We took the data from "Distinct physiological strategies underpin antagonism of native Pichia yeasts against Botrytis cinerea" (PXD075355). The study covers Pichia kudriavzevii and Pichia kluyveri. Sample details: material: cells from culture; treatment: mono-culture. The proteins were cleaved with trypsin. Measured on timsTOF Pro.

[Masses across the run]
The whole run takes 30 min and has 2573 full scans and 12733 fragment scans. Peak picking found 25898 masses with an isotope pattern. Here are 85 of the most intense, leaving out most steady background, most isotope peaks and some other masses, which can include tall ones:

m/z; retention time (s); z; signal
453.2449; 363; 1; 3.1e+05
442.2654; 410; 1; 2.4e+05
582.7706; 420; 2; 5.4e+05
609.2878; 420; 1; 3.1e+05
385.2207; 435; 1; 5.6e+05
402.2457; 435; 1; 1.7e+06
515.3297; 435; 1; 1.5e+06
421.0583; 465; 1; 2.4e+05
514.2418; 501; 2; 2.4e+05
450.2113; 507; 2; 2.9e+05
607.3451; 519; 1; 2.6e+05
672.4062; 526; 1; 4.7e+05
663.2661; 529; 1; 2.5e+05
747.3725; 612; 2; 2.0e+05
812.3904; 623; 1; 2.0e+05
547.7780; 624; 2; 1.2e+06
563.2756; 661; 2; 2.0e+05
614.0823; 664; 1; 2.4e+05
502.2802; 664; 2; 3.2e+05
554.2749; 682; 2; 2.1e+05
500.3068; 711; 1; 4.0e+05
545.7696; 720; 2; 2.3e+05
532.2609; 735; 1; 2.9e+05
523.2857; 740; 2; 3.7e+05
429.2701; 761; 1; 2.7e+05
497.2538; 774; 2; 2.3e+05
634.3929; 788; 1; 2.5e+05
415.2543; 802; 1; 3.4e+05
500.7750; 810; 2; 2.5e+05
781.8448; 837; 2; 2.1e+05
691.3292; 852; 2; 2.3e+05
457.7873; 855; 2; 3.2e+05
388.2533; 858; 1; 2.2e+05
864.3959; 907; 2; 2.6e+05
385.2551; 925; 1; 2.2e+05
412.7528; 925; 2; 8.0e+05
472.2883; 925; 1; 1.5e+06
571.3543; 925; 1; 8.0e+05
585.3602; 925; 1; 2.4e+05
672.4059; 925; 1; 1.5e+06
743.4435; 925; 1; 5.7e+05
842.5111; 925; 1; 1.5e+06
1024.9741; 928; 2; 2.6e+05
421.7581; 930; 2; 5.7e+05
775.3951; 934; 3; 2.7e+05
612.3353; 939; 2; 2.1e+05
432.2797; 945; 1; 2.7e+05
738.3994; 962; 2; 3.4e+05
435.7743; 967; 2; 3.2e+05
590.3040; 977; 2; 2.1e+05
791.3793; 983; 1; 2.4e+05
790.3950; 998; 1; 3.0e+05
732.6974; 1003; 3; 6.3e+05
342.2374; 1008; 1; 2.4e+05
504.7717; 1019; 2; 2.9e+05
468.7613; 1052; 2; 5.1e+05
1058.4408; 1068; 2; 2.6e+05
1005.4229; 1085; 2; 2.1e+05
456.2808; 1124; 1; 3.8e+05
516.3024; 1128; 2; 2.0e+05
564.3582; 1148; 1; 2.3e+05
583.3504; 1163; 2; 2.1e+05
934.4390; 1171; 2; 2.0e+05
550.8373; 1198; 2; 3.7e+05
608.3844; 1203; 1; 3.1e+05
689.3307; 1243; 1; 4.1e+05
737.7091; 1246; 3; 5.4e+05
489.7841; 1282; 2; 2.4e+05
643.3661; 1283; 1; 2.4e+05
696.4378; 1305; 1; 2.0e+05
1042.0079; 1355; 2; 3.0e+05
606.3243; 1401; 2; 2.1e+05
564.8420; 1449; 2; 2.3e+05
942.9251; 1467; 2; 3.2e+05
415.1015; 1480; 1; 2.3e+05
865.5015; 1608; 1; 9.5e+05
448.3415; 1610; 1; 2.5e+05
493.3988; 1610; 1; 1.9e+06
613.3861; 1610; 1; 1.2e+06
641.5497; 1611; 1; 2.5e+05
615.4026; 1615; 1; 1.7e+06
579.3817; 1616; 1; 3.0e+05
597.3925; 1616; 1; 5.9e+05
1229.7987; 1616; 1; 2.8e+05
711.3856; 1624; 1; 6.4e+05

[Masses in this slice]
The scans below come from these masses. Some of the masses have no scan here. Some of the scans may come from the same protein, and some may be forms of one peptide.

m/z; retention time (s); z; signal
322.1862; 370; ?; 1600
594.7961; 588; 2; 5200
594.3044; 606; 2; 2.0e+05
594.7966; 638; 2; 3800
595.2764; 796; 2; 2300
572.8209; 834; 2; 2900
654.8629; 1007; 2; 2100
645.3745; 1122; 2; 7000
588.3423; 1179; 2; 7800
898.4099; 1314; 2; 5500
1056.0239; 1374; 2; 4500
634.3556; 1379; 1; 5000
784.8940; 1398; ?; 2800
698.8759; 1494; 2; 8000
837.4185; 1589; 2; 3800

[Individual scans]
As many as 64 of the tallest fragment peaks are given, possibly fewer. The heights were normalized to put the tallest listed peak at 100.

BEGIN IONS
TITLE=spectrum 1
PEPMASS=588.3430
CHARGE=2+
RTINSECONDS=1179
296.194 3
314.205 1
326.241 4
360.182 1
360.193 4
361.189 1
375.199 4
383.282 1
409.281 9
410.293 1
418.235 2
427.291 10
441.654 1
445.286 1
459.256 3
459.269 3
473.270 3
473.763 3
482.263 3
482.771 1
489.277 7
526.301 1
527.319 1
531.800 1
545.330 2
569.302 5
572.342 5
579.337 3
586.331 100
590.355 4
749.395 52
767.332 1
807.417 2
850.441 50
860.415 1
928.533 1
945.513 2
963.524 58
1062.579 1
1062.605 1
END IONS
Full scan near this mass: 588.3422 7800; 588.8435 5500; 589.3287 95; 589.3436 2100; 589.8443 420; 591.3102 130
Peak assignments: 418.235 y_4, 489.277 y_5 +A, 586.331 y_6 +P, 749.395 y_7 +Y, 375.199 y_7++, 850.441 y_8 +T, 963.524 y_9 +L, 482.263 y_9++, 1062.605 y_10 +V, 531.800 y_10++, 326.241 b_3 +LVL, 427.291 b_4 +T, 590.355 b_5 +Y, 569.302 y_6-NH3, 945.513 y_9-H2O, 409.281 b_4-H2O, 572.342 b_5-H2O, 579.337 precursor-H2O++, 296.194 VLT-H2O internal, 314.205 VLT internal
Sequences that fit: {"LVLTYPASVGR": "99%"}

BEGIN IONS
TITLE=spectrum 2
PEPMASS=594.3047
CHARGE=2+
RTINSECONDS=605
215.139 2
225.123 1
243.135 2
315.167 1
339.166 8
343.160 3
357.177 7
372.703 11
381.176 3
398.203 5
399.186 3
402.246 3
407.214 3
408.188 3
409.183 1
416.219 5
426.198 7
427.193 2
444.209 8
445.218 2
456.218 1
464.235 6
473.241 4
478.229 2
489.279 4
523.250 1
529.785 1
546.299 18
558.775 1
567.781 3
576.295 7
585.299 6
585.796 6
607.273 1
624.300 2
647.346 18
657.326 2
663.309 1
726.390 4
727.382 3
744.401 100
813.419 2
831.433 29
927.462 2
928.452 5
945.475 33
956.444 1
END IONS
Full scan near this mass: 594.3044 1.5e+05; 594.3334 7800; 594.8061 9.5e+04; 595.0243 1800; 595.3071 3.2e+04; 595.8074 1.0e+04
Peak assignments: 402.246 y_3 +QVR, 489.279 y_4 +S, 546.299 y_5 +G, 647.346 y_6 +T, 744.401 y_7 +P, 372.703 y_7++, 831.433 y_8 +S, 416.219 y_8++, 945.475 y_9 +N, 473.241 y_9++, 529.785 y_10++ +I, 243.135 b_2 +EI, 357.177 b_3 +N, 444.209 b_4 +S, 726.390 y_7-H2O, 813.419 y_8-H2O, 407.214 y_8-H2O++, 927.462 y_9-H2O, 928.452 y_9-NH3, 464.235 y_9-H2O++, 225.123 b_2-H2O, 339.166 b_3-H2O, 426.198 b_4-H2O, 523.250 b_5-H2O, 624.300 b_6-H2O, 215.139 a_2, 585.299 precursor-H2O++, 585.796 precursor-NH3++, 315.167 INS internal, 343.160 SPTG internal
Sequences that fit: {"EINSPTGSQVR": "99%"}

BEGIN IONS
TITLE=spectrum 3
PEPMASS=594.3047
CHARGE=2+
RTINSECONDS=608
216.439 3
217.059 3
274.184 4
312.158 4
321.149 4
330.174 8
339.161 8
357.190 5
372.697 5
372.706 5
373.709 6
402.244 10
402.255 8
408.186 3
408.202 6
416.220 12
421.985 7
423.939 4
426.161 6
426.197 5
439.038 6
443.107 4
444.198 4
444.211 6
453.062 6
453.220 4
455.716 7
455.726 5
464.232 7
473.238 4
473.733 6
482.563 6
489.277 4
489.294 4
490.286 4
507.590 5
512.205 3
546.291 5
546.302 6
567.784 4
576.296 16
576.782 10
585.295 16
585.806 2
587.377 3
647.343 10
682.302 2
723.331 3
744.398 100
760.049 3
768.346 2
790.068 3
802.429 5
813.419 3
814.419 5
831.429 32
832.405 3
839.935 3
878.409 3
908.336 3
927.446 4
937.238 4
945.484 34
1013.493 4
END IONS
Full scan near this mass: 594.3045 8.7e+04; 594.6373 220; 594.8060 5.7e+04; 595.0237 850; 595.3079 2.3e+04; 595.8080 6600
The same precursor as scan 2 and at about the same time. The peaks in common include that scan's y_5, y_6, y_7, y_7++, y_8, y_8++, y_9 and y_9++.
Peak assignments: 274.184 y_2 +VR, 402.244 y_3 +Q, 489.277 y_4 +S, 546.302 y_5 +G, 647.343 y_6 +T, 744.398 y_7 +P, 372.706 y_7++, 831.429 y_8 +S, 416.220 y_8++, 945.484 y_9 +N, 473.238 y_9++, 444.211 b_4, 1013.493 b_10, 813.419 y_8-H2O, 814.419 y_8-NH3, 927.446 y_9-H2O, 464.232 y_9-H2O++, 339.161 b_3-H2O, 426.197 b_4-H2O, 682.302 b_7-NH3, 768.346 b_8-H2O, 585.295 precursor-H2O++
Sequences that fit: {"EINSPTGSQVR": "99%"}

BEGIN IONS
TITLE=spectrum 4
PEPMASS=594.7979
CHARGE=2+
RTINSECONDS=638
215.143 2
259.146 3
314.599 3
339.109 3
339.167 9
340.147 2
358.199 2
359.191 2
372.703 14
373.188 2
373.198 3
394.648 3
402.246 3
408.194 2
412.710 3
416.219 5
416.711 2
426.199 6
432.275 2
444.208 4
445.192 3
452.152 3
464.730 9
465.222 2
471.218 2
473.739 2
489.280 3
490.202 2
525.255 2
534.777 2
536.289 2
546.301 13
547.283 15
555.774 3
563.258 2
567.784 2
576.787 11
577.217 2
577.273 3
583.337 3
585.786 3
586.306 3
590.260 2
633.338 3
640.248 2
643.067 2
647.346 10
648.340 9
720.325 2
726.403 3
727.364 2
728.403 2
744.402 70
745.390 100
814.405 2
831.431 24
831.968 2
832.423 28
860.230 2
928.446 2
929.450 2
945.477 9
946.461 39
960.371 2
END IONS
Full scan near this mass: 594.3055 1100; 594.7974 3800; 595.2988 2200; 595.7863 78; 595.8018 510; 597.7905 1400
Peak assignments: 402.246 y_3 +QVR, 489.280 y_4 +S, 546.301 y_5 +G, 647.346 y_6 +T, 744.402 y_7 +P, 372.703 y_7++, 831.431 y_8 +S, 416.219 y_8++, 945.477 y_9 +N, 444.208 b_4, 727.364 y_7-NH3, 814.405 y_8-NH3, 928.446 y_9-NH3, 464.730 y_9-NH3++, 339.167 b_3-H2O, 340.147 b_3-NH3, 426.199 b_4-H2O, 585.786 precursor-NH3++, 471.218 PTGSQ internal, 929.450 y_9-NH3 isotope
Sequences that fit: {"EINSPTGSQVR picked at isotope +1": "50%", "EIN(deam)SPTGSQVR": "30%", "something unlisted": "20%"}
Either deamidation, or the instrument picked a heavier isotope.

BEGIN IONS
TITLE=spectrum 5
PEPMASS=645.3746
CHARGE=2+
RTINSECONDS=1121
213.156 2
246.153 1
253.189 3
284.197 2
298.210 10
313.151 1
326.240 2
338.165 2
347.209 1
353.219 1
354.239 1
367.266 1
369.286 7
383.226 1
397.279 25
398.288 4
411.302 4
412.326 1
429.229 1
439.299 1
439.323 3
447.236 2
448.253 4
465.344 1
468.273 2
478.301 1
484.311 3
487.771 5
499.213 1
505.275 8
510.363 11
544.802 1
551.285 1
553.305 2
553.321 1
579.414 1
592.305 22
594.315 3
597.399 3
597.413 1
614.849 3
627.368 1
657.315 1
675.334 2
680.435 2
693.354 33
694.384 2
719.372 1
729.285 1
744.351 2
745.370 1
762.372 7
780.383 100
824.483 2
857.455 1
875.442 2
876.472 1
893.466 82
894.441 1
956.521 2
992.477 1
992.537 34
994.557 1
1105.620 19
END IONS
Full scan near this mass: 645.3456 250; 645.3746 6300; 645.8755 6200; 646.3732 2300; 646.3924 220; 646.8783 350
Peak assignments: 246.153 y_2 +AR, 347.209 y_3 +T, 448.253 y_4 +T, 505.275 y_5 +G, 592.305 y_6 +S, 693.354 y_7 +T, 780.383 y_8 +S, 893.466 y_9 +L, 447.236 y_9++, 992.537 y_10 +V, 1105.620 y_11 +I, 553.321 y_11++, 298.210 b_3 +AII, 397.279 b_4 +V, 510.363 b_5 +L, 597.399 b_6 +S, 675.334 y_7-H2O, 762.372 y_8-H2O, 875.442 y_9-H2O, 487.771 y_10-H2O++, 544.802 y_11-NH3++, 680.435 b_7-H2O, 824.483 b_9-H2O, 369.286 a_4
Sequences that fit: {"AIIVLSTSGTTAR": "99%"}

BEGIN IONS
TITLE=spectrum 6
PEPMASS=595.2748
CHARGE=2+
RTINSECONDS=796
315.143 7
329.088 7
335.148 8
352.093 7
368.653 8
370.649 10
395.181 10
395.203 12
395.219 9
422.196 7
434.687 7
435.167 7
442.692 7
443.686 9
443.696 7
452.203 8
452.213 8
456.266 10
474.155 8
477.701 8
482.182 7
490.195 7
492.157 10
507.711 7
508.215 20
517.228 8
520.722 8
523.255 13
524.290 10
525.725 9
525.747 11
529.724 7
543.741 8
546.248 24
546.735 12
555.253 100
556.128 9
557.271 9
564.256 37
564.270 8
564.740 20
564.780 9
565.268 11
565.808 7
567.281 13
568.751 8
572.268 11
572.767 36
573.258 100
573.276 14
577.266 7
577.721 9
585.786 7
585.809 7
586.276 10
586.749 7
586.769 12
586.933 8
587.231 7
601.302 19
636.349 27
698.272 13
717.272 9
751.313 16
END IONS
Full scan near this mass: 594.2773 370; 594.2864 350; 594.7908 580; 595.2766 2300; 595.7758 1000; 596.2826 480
Peak assignments: nothing assigned
Sequences that fit: no peptide assigned

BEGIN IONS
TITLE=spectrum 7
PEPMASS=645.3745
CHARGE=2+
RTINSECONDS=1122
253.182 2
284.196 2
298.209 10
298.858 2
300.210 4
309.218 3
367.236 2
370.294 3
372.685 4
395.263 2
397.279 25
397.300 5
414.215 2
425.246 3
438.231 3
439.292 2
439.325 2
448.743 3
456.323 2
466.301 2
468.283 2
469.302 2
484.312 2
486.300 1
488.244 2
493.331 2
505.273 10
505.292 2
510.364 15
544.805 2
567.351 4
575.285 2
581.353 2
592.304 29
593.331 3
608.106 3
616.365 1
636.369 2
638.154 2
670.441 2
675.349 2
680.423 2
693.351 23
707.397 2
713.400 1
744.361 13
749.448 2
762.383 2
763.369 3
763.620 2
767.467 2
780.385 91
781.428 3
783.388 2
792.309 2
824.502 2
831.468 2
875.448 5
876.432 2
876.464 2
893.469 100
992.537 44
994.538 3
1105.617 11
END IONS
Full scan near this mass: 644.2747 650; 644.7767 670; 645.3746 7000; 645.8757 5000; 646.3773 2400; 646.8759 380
Same precursor as scan 5 and at about the same time. The peaks in common include that scan's b_5, y_5, y_6, y_7, y_8, y_9, y_10 and y_11.
Peak assignments: 505.273 y_5, 592.304 y_6 +S, 693.351 y_7 +T, 780.385 y_8 +S, 893.469 y_9 +L, 992.537 y_10 +V, 1105.617 y_11 +I, 298.209 b_3 +AII, 397.279 b_4 +V, 510.364 b_5 +L, 488.244 y_5-NH3, 575.285 y_6-NH3, 675.349 y_7-H2O, 762.383 y_8-H2O, 875.448 y_9-H2O, 876.432 y_9-NH3, 438.231 y_9-H2O++, 544.805 y_11-NH3++, 767.467 b_8-H2O, 636.369 precursor-H2O++, 439.325 IIVL internal
Sequences that fit: {"AIIVLSTSGTTAR": "99%"}

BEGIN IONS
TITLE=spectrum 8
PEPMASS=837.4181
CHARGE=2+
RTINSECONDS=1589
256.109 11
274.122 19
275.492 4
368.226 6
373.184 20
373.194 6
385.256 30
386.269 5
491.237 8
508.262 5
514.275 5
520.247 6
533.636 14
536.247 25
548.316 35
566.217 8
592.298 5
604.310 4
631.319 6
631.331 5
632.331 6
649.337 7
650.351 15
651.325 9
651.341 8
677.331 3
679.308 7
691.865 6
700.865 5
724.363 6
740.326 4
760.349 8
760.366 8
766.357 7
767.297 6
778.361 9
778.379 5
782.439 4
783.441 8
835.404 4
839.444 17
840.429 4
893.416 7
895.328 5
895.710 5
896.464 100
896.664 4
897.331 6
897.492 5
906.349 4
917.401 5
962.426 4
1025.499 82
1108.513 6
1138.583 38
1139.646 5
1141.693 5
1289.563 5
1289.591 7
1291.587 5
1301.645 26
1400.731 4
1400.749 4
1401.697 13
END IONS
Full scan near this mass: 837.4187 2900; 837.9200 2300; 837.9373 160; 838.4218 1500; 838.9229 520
Peak assignments: 385.256 y_3 +PIR, 548.316 y_4 +Y, 839.444 y_7 +GSF, 896.464 y_8 +G, 1025.499 y_9 +E, 1138.583 y_10 +L, 1301.645 y_11 +Y, 651.325 y_11++, 1400.731 y_12 +V, 700.865 y_12++, 274.122 b_2 +SW, 373.184 b_3 +V, 536.247 b_4 +Y, 649.337 b_5 +L, 778.379 b_6 +E, 835.404 b_7 +G, 1289.591 b_11, 368.226 y_3-NH3, 691.865 y_12-H2O++, 256.109 b_2-H2O, 631.319 b_5-H2O, 760.366 b_6-H2O, 1108.513 b_10-H2O
Sequences that fit: {"SWVYLEGGSFYPIR": "99%"}

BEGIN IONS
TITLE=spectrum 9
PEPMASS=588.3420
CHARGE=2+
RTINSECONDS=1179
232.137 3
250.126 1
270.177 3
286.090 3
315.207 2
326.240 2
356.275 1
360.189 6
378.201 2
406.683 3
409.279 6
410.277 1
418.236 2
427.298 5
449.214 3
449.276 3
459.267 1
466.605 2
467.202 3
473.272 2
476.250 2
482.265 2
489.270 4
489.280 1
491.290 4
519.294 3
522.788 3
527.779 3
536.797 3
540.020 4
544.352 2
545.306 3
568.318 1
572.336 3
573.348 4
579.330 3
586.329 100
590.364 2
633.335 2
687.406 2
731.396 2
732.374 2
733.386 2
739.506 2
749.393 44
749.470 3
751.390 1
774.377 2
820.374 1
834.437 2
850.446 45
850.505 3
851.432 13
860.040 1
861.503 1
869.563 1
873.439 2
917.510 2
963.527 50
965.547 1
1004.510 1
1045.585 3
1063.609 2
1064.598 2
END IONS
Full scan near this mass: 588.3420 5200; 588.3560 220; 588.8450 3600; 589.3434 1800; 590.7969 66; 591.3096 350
The same precursor as scan 1 and at about the same time. The peaks in common include that scan's b_5, y_4, y_5, y_6, y_7, y_8, y_9 and y_9++.
Peak assignments: 232.137 y_2 +GR, 418.236 y_4 +SV, 489.280 y_5 +A, 586.329 y_6 +P, 749.393 y_7 +Y, 850.446 y_8 +T, 963.527 y_9 +L, 482.265 y_9++, 326.240 b_3 +LVL, 427.298 b_4 +T, 590.364 b_5 +Y, 687.406 b_6 +P, 568.318 y_6-H2O, 731.396 y_7-H2O, 732.374 y_7-NH3, 1045.585 y_10-NH3, 522.788 y_10-H2O++, 409.279 b_4-H2O, 572.336 b_5-H2O, 579.330 precursor-H2O++, 360.189 LTY-H2O internal, 378.201 LTY internal
Sequences that fit: {"LVLTYPASVGR": "99%"}

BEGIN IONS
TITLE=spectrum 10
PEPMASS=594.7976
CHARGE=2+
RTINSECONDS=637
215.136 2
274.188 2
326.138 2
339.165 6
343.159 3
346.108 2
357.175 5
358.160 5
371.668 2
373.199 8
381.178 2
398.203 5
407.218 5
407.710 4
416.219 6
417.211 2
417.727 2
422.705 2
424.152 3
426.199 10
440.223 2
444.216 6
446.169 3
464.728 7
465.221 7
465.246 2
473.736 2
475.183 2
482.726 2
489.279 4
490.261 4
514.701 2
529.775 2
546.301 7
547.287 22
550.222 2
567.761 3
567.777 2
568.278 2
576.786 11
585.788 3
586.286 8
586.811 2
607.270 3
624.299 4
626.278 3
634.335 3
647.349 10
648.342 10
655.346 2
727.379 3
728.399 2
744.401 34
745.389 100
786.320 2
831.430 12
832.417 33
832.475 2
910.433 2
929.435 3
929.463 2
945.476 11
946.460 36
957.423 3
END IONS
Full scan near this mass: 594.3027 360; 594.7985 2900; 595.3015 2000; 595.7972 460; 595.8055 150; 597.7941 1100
Relative to scan 2, this peptide measures about 0.99 Da heavier. Recurring here: scan 2's b_3 and b_4. Shifted by that mass, divided by the ion's charge: that scan's y_4 to 490.261, y_5 to 547.287, y_6 to 648.342, y_7 to 745.389, y_7++ to 373.199.
Peak assignments: 274.188 y_2 +VR, 490.261 y_4 +SQ(deam), 547.287 y_5 +G, 648.342 y_6 +T, 745.389 y_7 +P, 373.199 y_7++, 832.417 y_8 +S, 946.460 y_9 +N, 473.736 y_9++, 357.175 b_3 +EIN, 444.216 b_4 +S, 727.379 y_7-H2O, 407.710 y_8-H2O++, 929.435 y_9-NH3, 464.728 y_9-H2O++, 465.221 y_9-NH3++, 339.165 b_3-H2O, 426.199 b_4-H2O, 624.299 b_6-H2O, 215.136 a_2, 416.219 a_4, 585.788 precursor-H2O++, 586.286 precursor-NH3++
Sequences that fit: {"EINSPTGSQ(deam)VR": "95%"}

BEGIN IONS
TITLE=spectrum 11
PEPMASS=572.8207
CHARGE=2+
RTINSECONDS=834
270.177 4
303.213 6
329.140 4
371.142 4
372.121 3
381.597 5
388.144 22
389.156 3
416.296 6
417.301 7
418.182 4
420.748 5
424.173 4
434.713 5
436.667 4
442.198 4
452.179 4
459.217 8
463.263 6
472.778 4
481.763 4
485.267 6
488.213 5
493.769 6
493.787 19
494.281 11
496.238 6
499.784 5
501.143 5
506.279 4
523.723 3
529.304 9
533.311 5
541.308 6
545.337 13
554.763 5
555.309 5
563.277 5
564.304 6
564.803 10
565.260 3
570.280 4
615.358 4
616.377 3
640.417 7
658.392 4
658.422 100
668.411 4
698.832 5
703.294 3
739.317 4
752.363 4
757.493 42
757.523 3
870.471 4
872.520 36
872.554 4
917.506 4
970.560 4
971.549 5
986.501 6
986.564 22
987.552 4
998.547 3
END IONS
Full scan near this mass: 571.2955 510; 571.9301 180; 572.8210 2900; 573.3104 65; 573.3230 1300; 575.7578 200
Peak assignments: 303.213 y_2 +RK, 416.296 y_3 +I, 545.337 y_4 +E, 658.422 y_5 +L, 757.493 y_6 +V, 872.520 y_7 +D, 986.564 y_8 +N, 493.787 y_8++, 529.304 y_9++ +A, 388.144 b_4, 640.417 y_5-H2O, 485.267 y_8-NH3++, 564.304 precursor-NH3++
Sequences that fit: {"SANDVLEIRK": "99%"}

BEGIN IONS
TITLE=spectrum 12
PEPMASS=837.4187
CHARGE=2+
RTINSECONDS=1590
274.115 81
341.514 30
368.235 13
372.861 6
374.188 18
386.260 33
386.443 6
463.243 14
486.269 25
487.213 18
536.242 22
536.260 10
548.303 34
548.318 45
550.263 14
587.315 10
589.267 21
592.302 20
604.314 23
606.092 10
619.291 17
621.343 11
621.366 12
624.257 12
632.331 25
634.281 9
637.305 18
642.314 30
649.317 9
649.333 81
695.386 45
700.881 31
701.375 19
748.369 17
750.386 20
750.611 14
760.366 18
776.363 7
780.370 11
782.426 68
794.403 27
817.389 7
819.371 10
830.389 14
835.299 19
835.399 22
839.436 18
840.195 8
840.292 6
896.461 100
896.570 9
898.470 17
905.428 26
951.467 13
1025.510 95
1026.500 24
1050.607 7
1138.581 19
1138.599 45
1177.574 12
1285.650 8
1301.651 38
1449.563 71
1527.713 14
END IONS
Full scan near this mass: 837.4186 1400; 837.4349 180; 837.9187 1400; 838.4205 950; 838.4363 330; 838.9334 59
The same precursor as scan 8 and at about the same time. Shared peaks include scan 8's b_5, b_7, y_4, y_7, y_8, y_9, y_10 and y_11.
Peak assignments: 548.318 y_4, 695.386 y_5 +F, 782.426 y_6 +S, 839.436 y_7 +G, 896.461 y_8 +G, 1025.510 y_9 +E, 1138.581 y_10 +L, 1301.651 y_11 +Y, 274.115 b_2 +SW, 536.242 b_4 +VY, 649.333 b_5 +L, 835.399 b_7 +EG, 368.235 y_3-NH3, 642.314 y_11-H2O++, 760.366 b_6-H2O, 817.389 b_7-H2O, 621.343 a_5
Sequences that fit: {"SWVYLEGGSFYPIR": "99%"}

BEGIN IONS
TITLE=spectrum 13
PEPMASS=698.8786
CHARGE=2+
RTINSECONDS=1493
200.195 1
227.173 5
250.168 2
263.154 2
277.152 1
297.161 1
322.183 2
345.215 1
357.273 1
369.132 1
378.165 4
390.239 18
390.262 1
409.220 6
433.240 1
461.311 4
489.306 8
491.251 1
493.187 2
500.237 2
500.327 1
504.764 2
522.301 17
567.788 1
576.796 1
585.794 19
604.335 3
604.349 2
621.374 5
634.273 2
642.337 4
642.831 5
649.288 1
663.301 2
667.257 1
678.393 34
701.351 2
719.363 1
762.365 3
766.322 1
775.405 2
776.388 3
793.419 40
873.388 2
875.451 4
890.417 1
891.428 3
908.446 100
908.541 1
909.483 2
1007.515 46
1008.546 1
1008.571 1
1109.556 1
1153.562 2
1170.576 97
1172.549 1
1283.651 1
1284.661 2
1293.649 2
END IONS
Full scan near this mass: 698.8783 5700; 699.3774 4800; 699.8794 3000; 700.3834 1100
Peak assignments: 322.183 y_2 +FR, 409.220 y_3 +S, 522.301 y_4 +L, 621.374 y_5 +V, 678.393 y_6 +G, 793.419 y_7 +D, 908.446 y_8 +D, 1007.515 y_9 +V, 1170.576 y_10 +Y, 585.794 y_10++, 1283.651 y_11 +I, 642.337 y_11++, 227.173 b_2 +II, 390.239 b_3 +Y, 489.306 b_4 +V, 604.335 b_5 +D, 719.363 b_6 +D, 776.388 b_7 +G, 875.451 b_8 +V, 604.349 y_5-NH3, 775.405 y_7-H2O, 891.428 y_8-NH3, 1153.562 y_10-NH3, 576.796 y_10-H2O++, 701.351 b_6-H2O, 461.311 a_4, 277.152 IY internal, 378.165 YVD internal, 491.251 IYVD internal
Sequences that fit: {"IIYVDDGVLSFR": "99%"}

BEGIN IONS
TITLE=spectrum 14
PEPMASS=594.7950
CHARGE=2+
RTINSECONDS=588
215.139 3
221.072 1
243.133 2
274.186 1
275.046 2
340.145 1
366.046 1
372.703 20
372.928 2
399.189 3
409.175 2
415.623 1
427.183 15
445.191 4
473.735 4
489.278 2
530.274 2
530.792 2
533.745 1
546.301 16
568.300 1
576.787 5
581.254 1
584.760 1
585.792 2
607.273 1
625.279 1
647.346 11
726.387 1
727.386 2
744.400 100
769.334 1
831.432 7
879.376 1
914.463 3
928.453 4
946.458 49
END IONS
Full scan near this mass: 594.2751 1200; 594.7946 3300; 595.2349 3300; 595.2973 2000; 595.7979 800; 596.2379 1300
The same precursor as scan 10. A modification may sit on another residue here, which would move the fragments between the two sites. Shared peaks include that scan's y_2, y_9 and y_9++.
Peak assignments: 274.186 y_2 +VR, 489.278 y_4 +SQ, 546.301 y_5 +G, 647.346 y_6 +T, 744.400 y_7 +P, 372.703 y_7++, 831.432 y_8 +S, 946.458 y_9 +N(deam), 473.735 y_9++, 530.274 y_10++ +I, 243.133 b_2 +EI, 445.191 b_4 +N(deam)S, 726.387 y_7-H2O, 928.453 y_9-H2O, 340.145 b_3-H2O, 427.183 b_4-H2O, 625.279 b_6-H2O, 769.334 b_8-H2O, 215.139 a_2, 585.792 precursor-H2O++
Sequences that fit: {"EIN(deam)SPTGSQVR": "99%"}

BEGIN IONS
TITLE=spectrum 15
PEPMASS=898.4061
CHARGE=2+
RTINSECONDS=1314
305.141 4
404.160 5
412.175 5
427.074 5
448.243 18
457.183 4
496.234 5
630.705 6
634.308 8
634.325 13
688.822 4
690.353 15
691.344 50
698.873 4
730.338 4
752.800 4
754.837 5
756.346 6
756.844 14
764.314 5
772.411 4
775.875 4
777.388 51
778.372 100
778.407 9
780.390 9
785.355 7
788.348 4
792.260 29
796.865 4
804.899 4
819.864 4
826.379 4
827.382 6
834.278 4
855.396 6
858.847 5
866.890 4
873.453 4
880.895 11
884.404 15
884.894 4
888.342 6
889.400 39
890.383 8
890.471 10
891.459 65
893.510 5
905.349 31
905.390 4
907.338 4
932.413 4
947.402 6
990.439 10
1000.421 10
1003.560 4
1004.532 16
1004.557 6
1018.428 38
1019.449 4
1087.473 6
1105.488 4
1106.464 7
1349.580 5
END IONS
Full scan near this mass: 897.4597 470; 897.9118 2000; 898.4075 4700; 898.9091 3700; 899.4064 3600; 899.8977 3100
Peak assignments: nothing assigned
Sequences that fit: unknown

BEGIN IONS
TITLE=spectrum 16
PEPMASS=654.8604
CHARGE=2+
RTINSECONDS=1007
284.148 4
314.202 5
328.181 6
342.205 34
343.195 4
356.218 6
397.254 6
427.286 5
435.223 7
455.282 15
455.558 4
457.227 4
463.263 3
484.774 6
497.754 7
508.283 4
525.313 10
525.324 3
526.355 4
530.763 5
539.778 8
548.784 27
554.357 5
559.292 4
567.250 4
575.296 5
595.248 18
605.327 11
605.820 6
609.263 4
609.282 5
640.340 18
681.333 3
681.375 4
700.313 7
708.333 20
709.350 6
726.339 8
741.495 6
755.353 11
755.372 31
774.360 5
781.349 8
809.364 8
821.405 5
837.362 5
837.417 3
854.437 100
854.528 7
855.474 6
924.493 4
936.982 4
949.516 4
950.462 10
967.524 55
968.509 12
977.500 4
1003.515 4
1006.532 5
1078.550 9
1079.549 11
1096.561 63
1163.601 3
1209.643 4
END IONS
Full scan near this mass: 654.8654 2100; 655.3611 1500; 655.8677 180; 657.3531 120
Peak assignments: 397.254 y_3 +HIK, 525.313 y_4 +Q, 640.340 y_5 +D, 755.372 y_6 +D, 854.437 y_7 +V, 967.524 y_8 +I, 1096.561 y_9 +E, 548.784 y_9++, 1209.643 y_10 +L, 605.327 y_10++, 342.205 b_3 +VLE, 455.282 b_4 +I, 554.357 b_5 +V, 508.283 y_4-NH3, 837.417 y_7-NH3, 949.516 y_8-H2O, 1078.550 y_9-H2O, 1079.549 y_9-NH3, 539.778 y_9-H2O++, 314.202 a_3, 526.355 a_5, 356.218 LEI internal, 457.227 EIVD internal
Sequences that fit: {"VLEIVDDQHIK": "99%"}

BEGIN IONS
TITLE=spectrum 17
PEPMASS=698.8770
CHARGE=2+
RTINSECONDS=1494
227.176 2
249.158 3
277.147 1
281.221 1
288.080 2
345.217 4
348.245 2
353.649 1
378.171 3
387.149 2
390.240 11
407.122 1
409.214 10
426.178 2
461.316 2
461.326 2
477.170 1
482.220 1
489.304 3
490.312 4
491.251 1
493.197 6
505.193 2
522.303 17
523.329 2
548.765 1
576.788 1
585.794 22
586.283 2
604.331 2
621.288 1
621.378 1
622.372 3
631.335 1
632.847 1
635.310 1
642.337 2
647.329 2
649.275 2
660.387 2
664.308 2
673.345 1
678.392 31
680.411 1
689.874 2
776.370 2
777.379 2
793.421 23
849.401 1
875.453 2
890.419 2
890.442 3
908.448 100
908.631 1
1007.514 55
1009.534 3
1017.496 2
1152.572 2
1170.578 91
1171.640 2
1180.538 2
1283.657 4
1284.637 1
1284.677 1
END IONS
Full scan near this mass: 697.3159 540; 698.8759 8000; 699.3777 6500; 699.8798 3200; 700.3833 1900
Same precursor as scan 13 and at about the same time. Shared peaks include that scan's y_6, y_7, y_8, y_9, y_10, y_10++, y_11 and y_11++.
Peak assignments: 409.214 y_3 +SFR, 522.303 y_4 +L, 621.378 y_5 +V, 678.392 y_6 +G, 793.421 y_7 +D, 908.448 y_8 +D, 1007.514 y_9 +V, 1170.578 y_10 +Y, 585.794 y_10++, 1283.657 y_11 +I, 642.337 y_11++, 227.176 b_2 +II, 390.240 b_3 +Y, 489.304 b_4 +V, 604.331 b_5 +D, 776.370 b_7 +DG, 875.453 b_8 +V, 660.387 y_6-H2O, 890.442 y_8-H2O, 1152.572 y_10-H2O, 576.788 y_10-H2O++, 461.316 a_4, 689.874 precursor-H2O++, 387.149 VDDG internal, 491.251 IYVD internal
Sequences that fit: {"IIYVDDGVLSFR": "99%"}

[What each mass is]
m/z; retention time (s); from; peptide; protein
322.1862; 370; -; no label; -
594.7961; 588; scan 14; EIN(deam)SPTGSQVR; PA14 domain-containing protein (A0AAV5R1L6)
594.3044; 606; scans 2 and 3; EINSPTGSQVR; PA14 domain-containing protein (A0AAV5R1L6)
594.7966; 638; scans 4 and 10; EINSPTGSQ(deam)VR; PA14 domain-containing protein (A0AAV5R1L6)
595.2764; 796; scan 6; no label; -
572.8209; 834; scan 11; SANDVLEIRK; Pyruvate kinase (A0AAV5QXX1)
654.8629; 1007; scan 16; VLEIVDDQHIK; Pyruvate kinase (A0AAV5QXX1)
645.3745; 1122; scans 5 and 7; AIIVLSTSGTTAR; Pyruvate kinase (A0AAV5QXX1)
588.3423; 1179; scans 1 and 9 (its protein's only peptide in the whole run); LVLTYPASVGR; Thioredoxin peroxidase (A0AAV5R0K9) (rests on one peptide)
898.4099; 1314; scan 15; no label; -
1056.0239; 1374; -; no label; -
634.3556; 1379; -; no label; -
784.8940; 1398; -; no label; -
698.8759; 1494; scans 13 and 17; IIYVDDGVLSFR; Pyruvate kinase (A0AAV5QXX1)
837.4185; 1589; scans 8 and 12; SWVYLEGGSFYPIR; PA14 domain-containing protein (A0AAV5R1L6)

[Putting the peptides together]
- Scans 2, 3, 4, 8, 10, 12 and 14: 2 peptides of PA14 domain-containing protein (DAPK24_018850, A0AAV5R1L6). These scans cover residues 163-187 of its 1047 residues.
- Scans 5, 7, 11, 13, 16 and 17: 4 peptides of Pyruvate kinase (DAPK24_006930, A0AAV5QXX1). These scans cover residues 147-169, 222-231 and 402-414 of its 505 residues.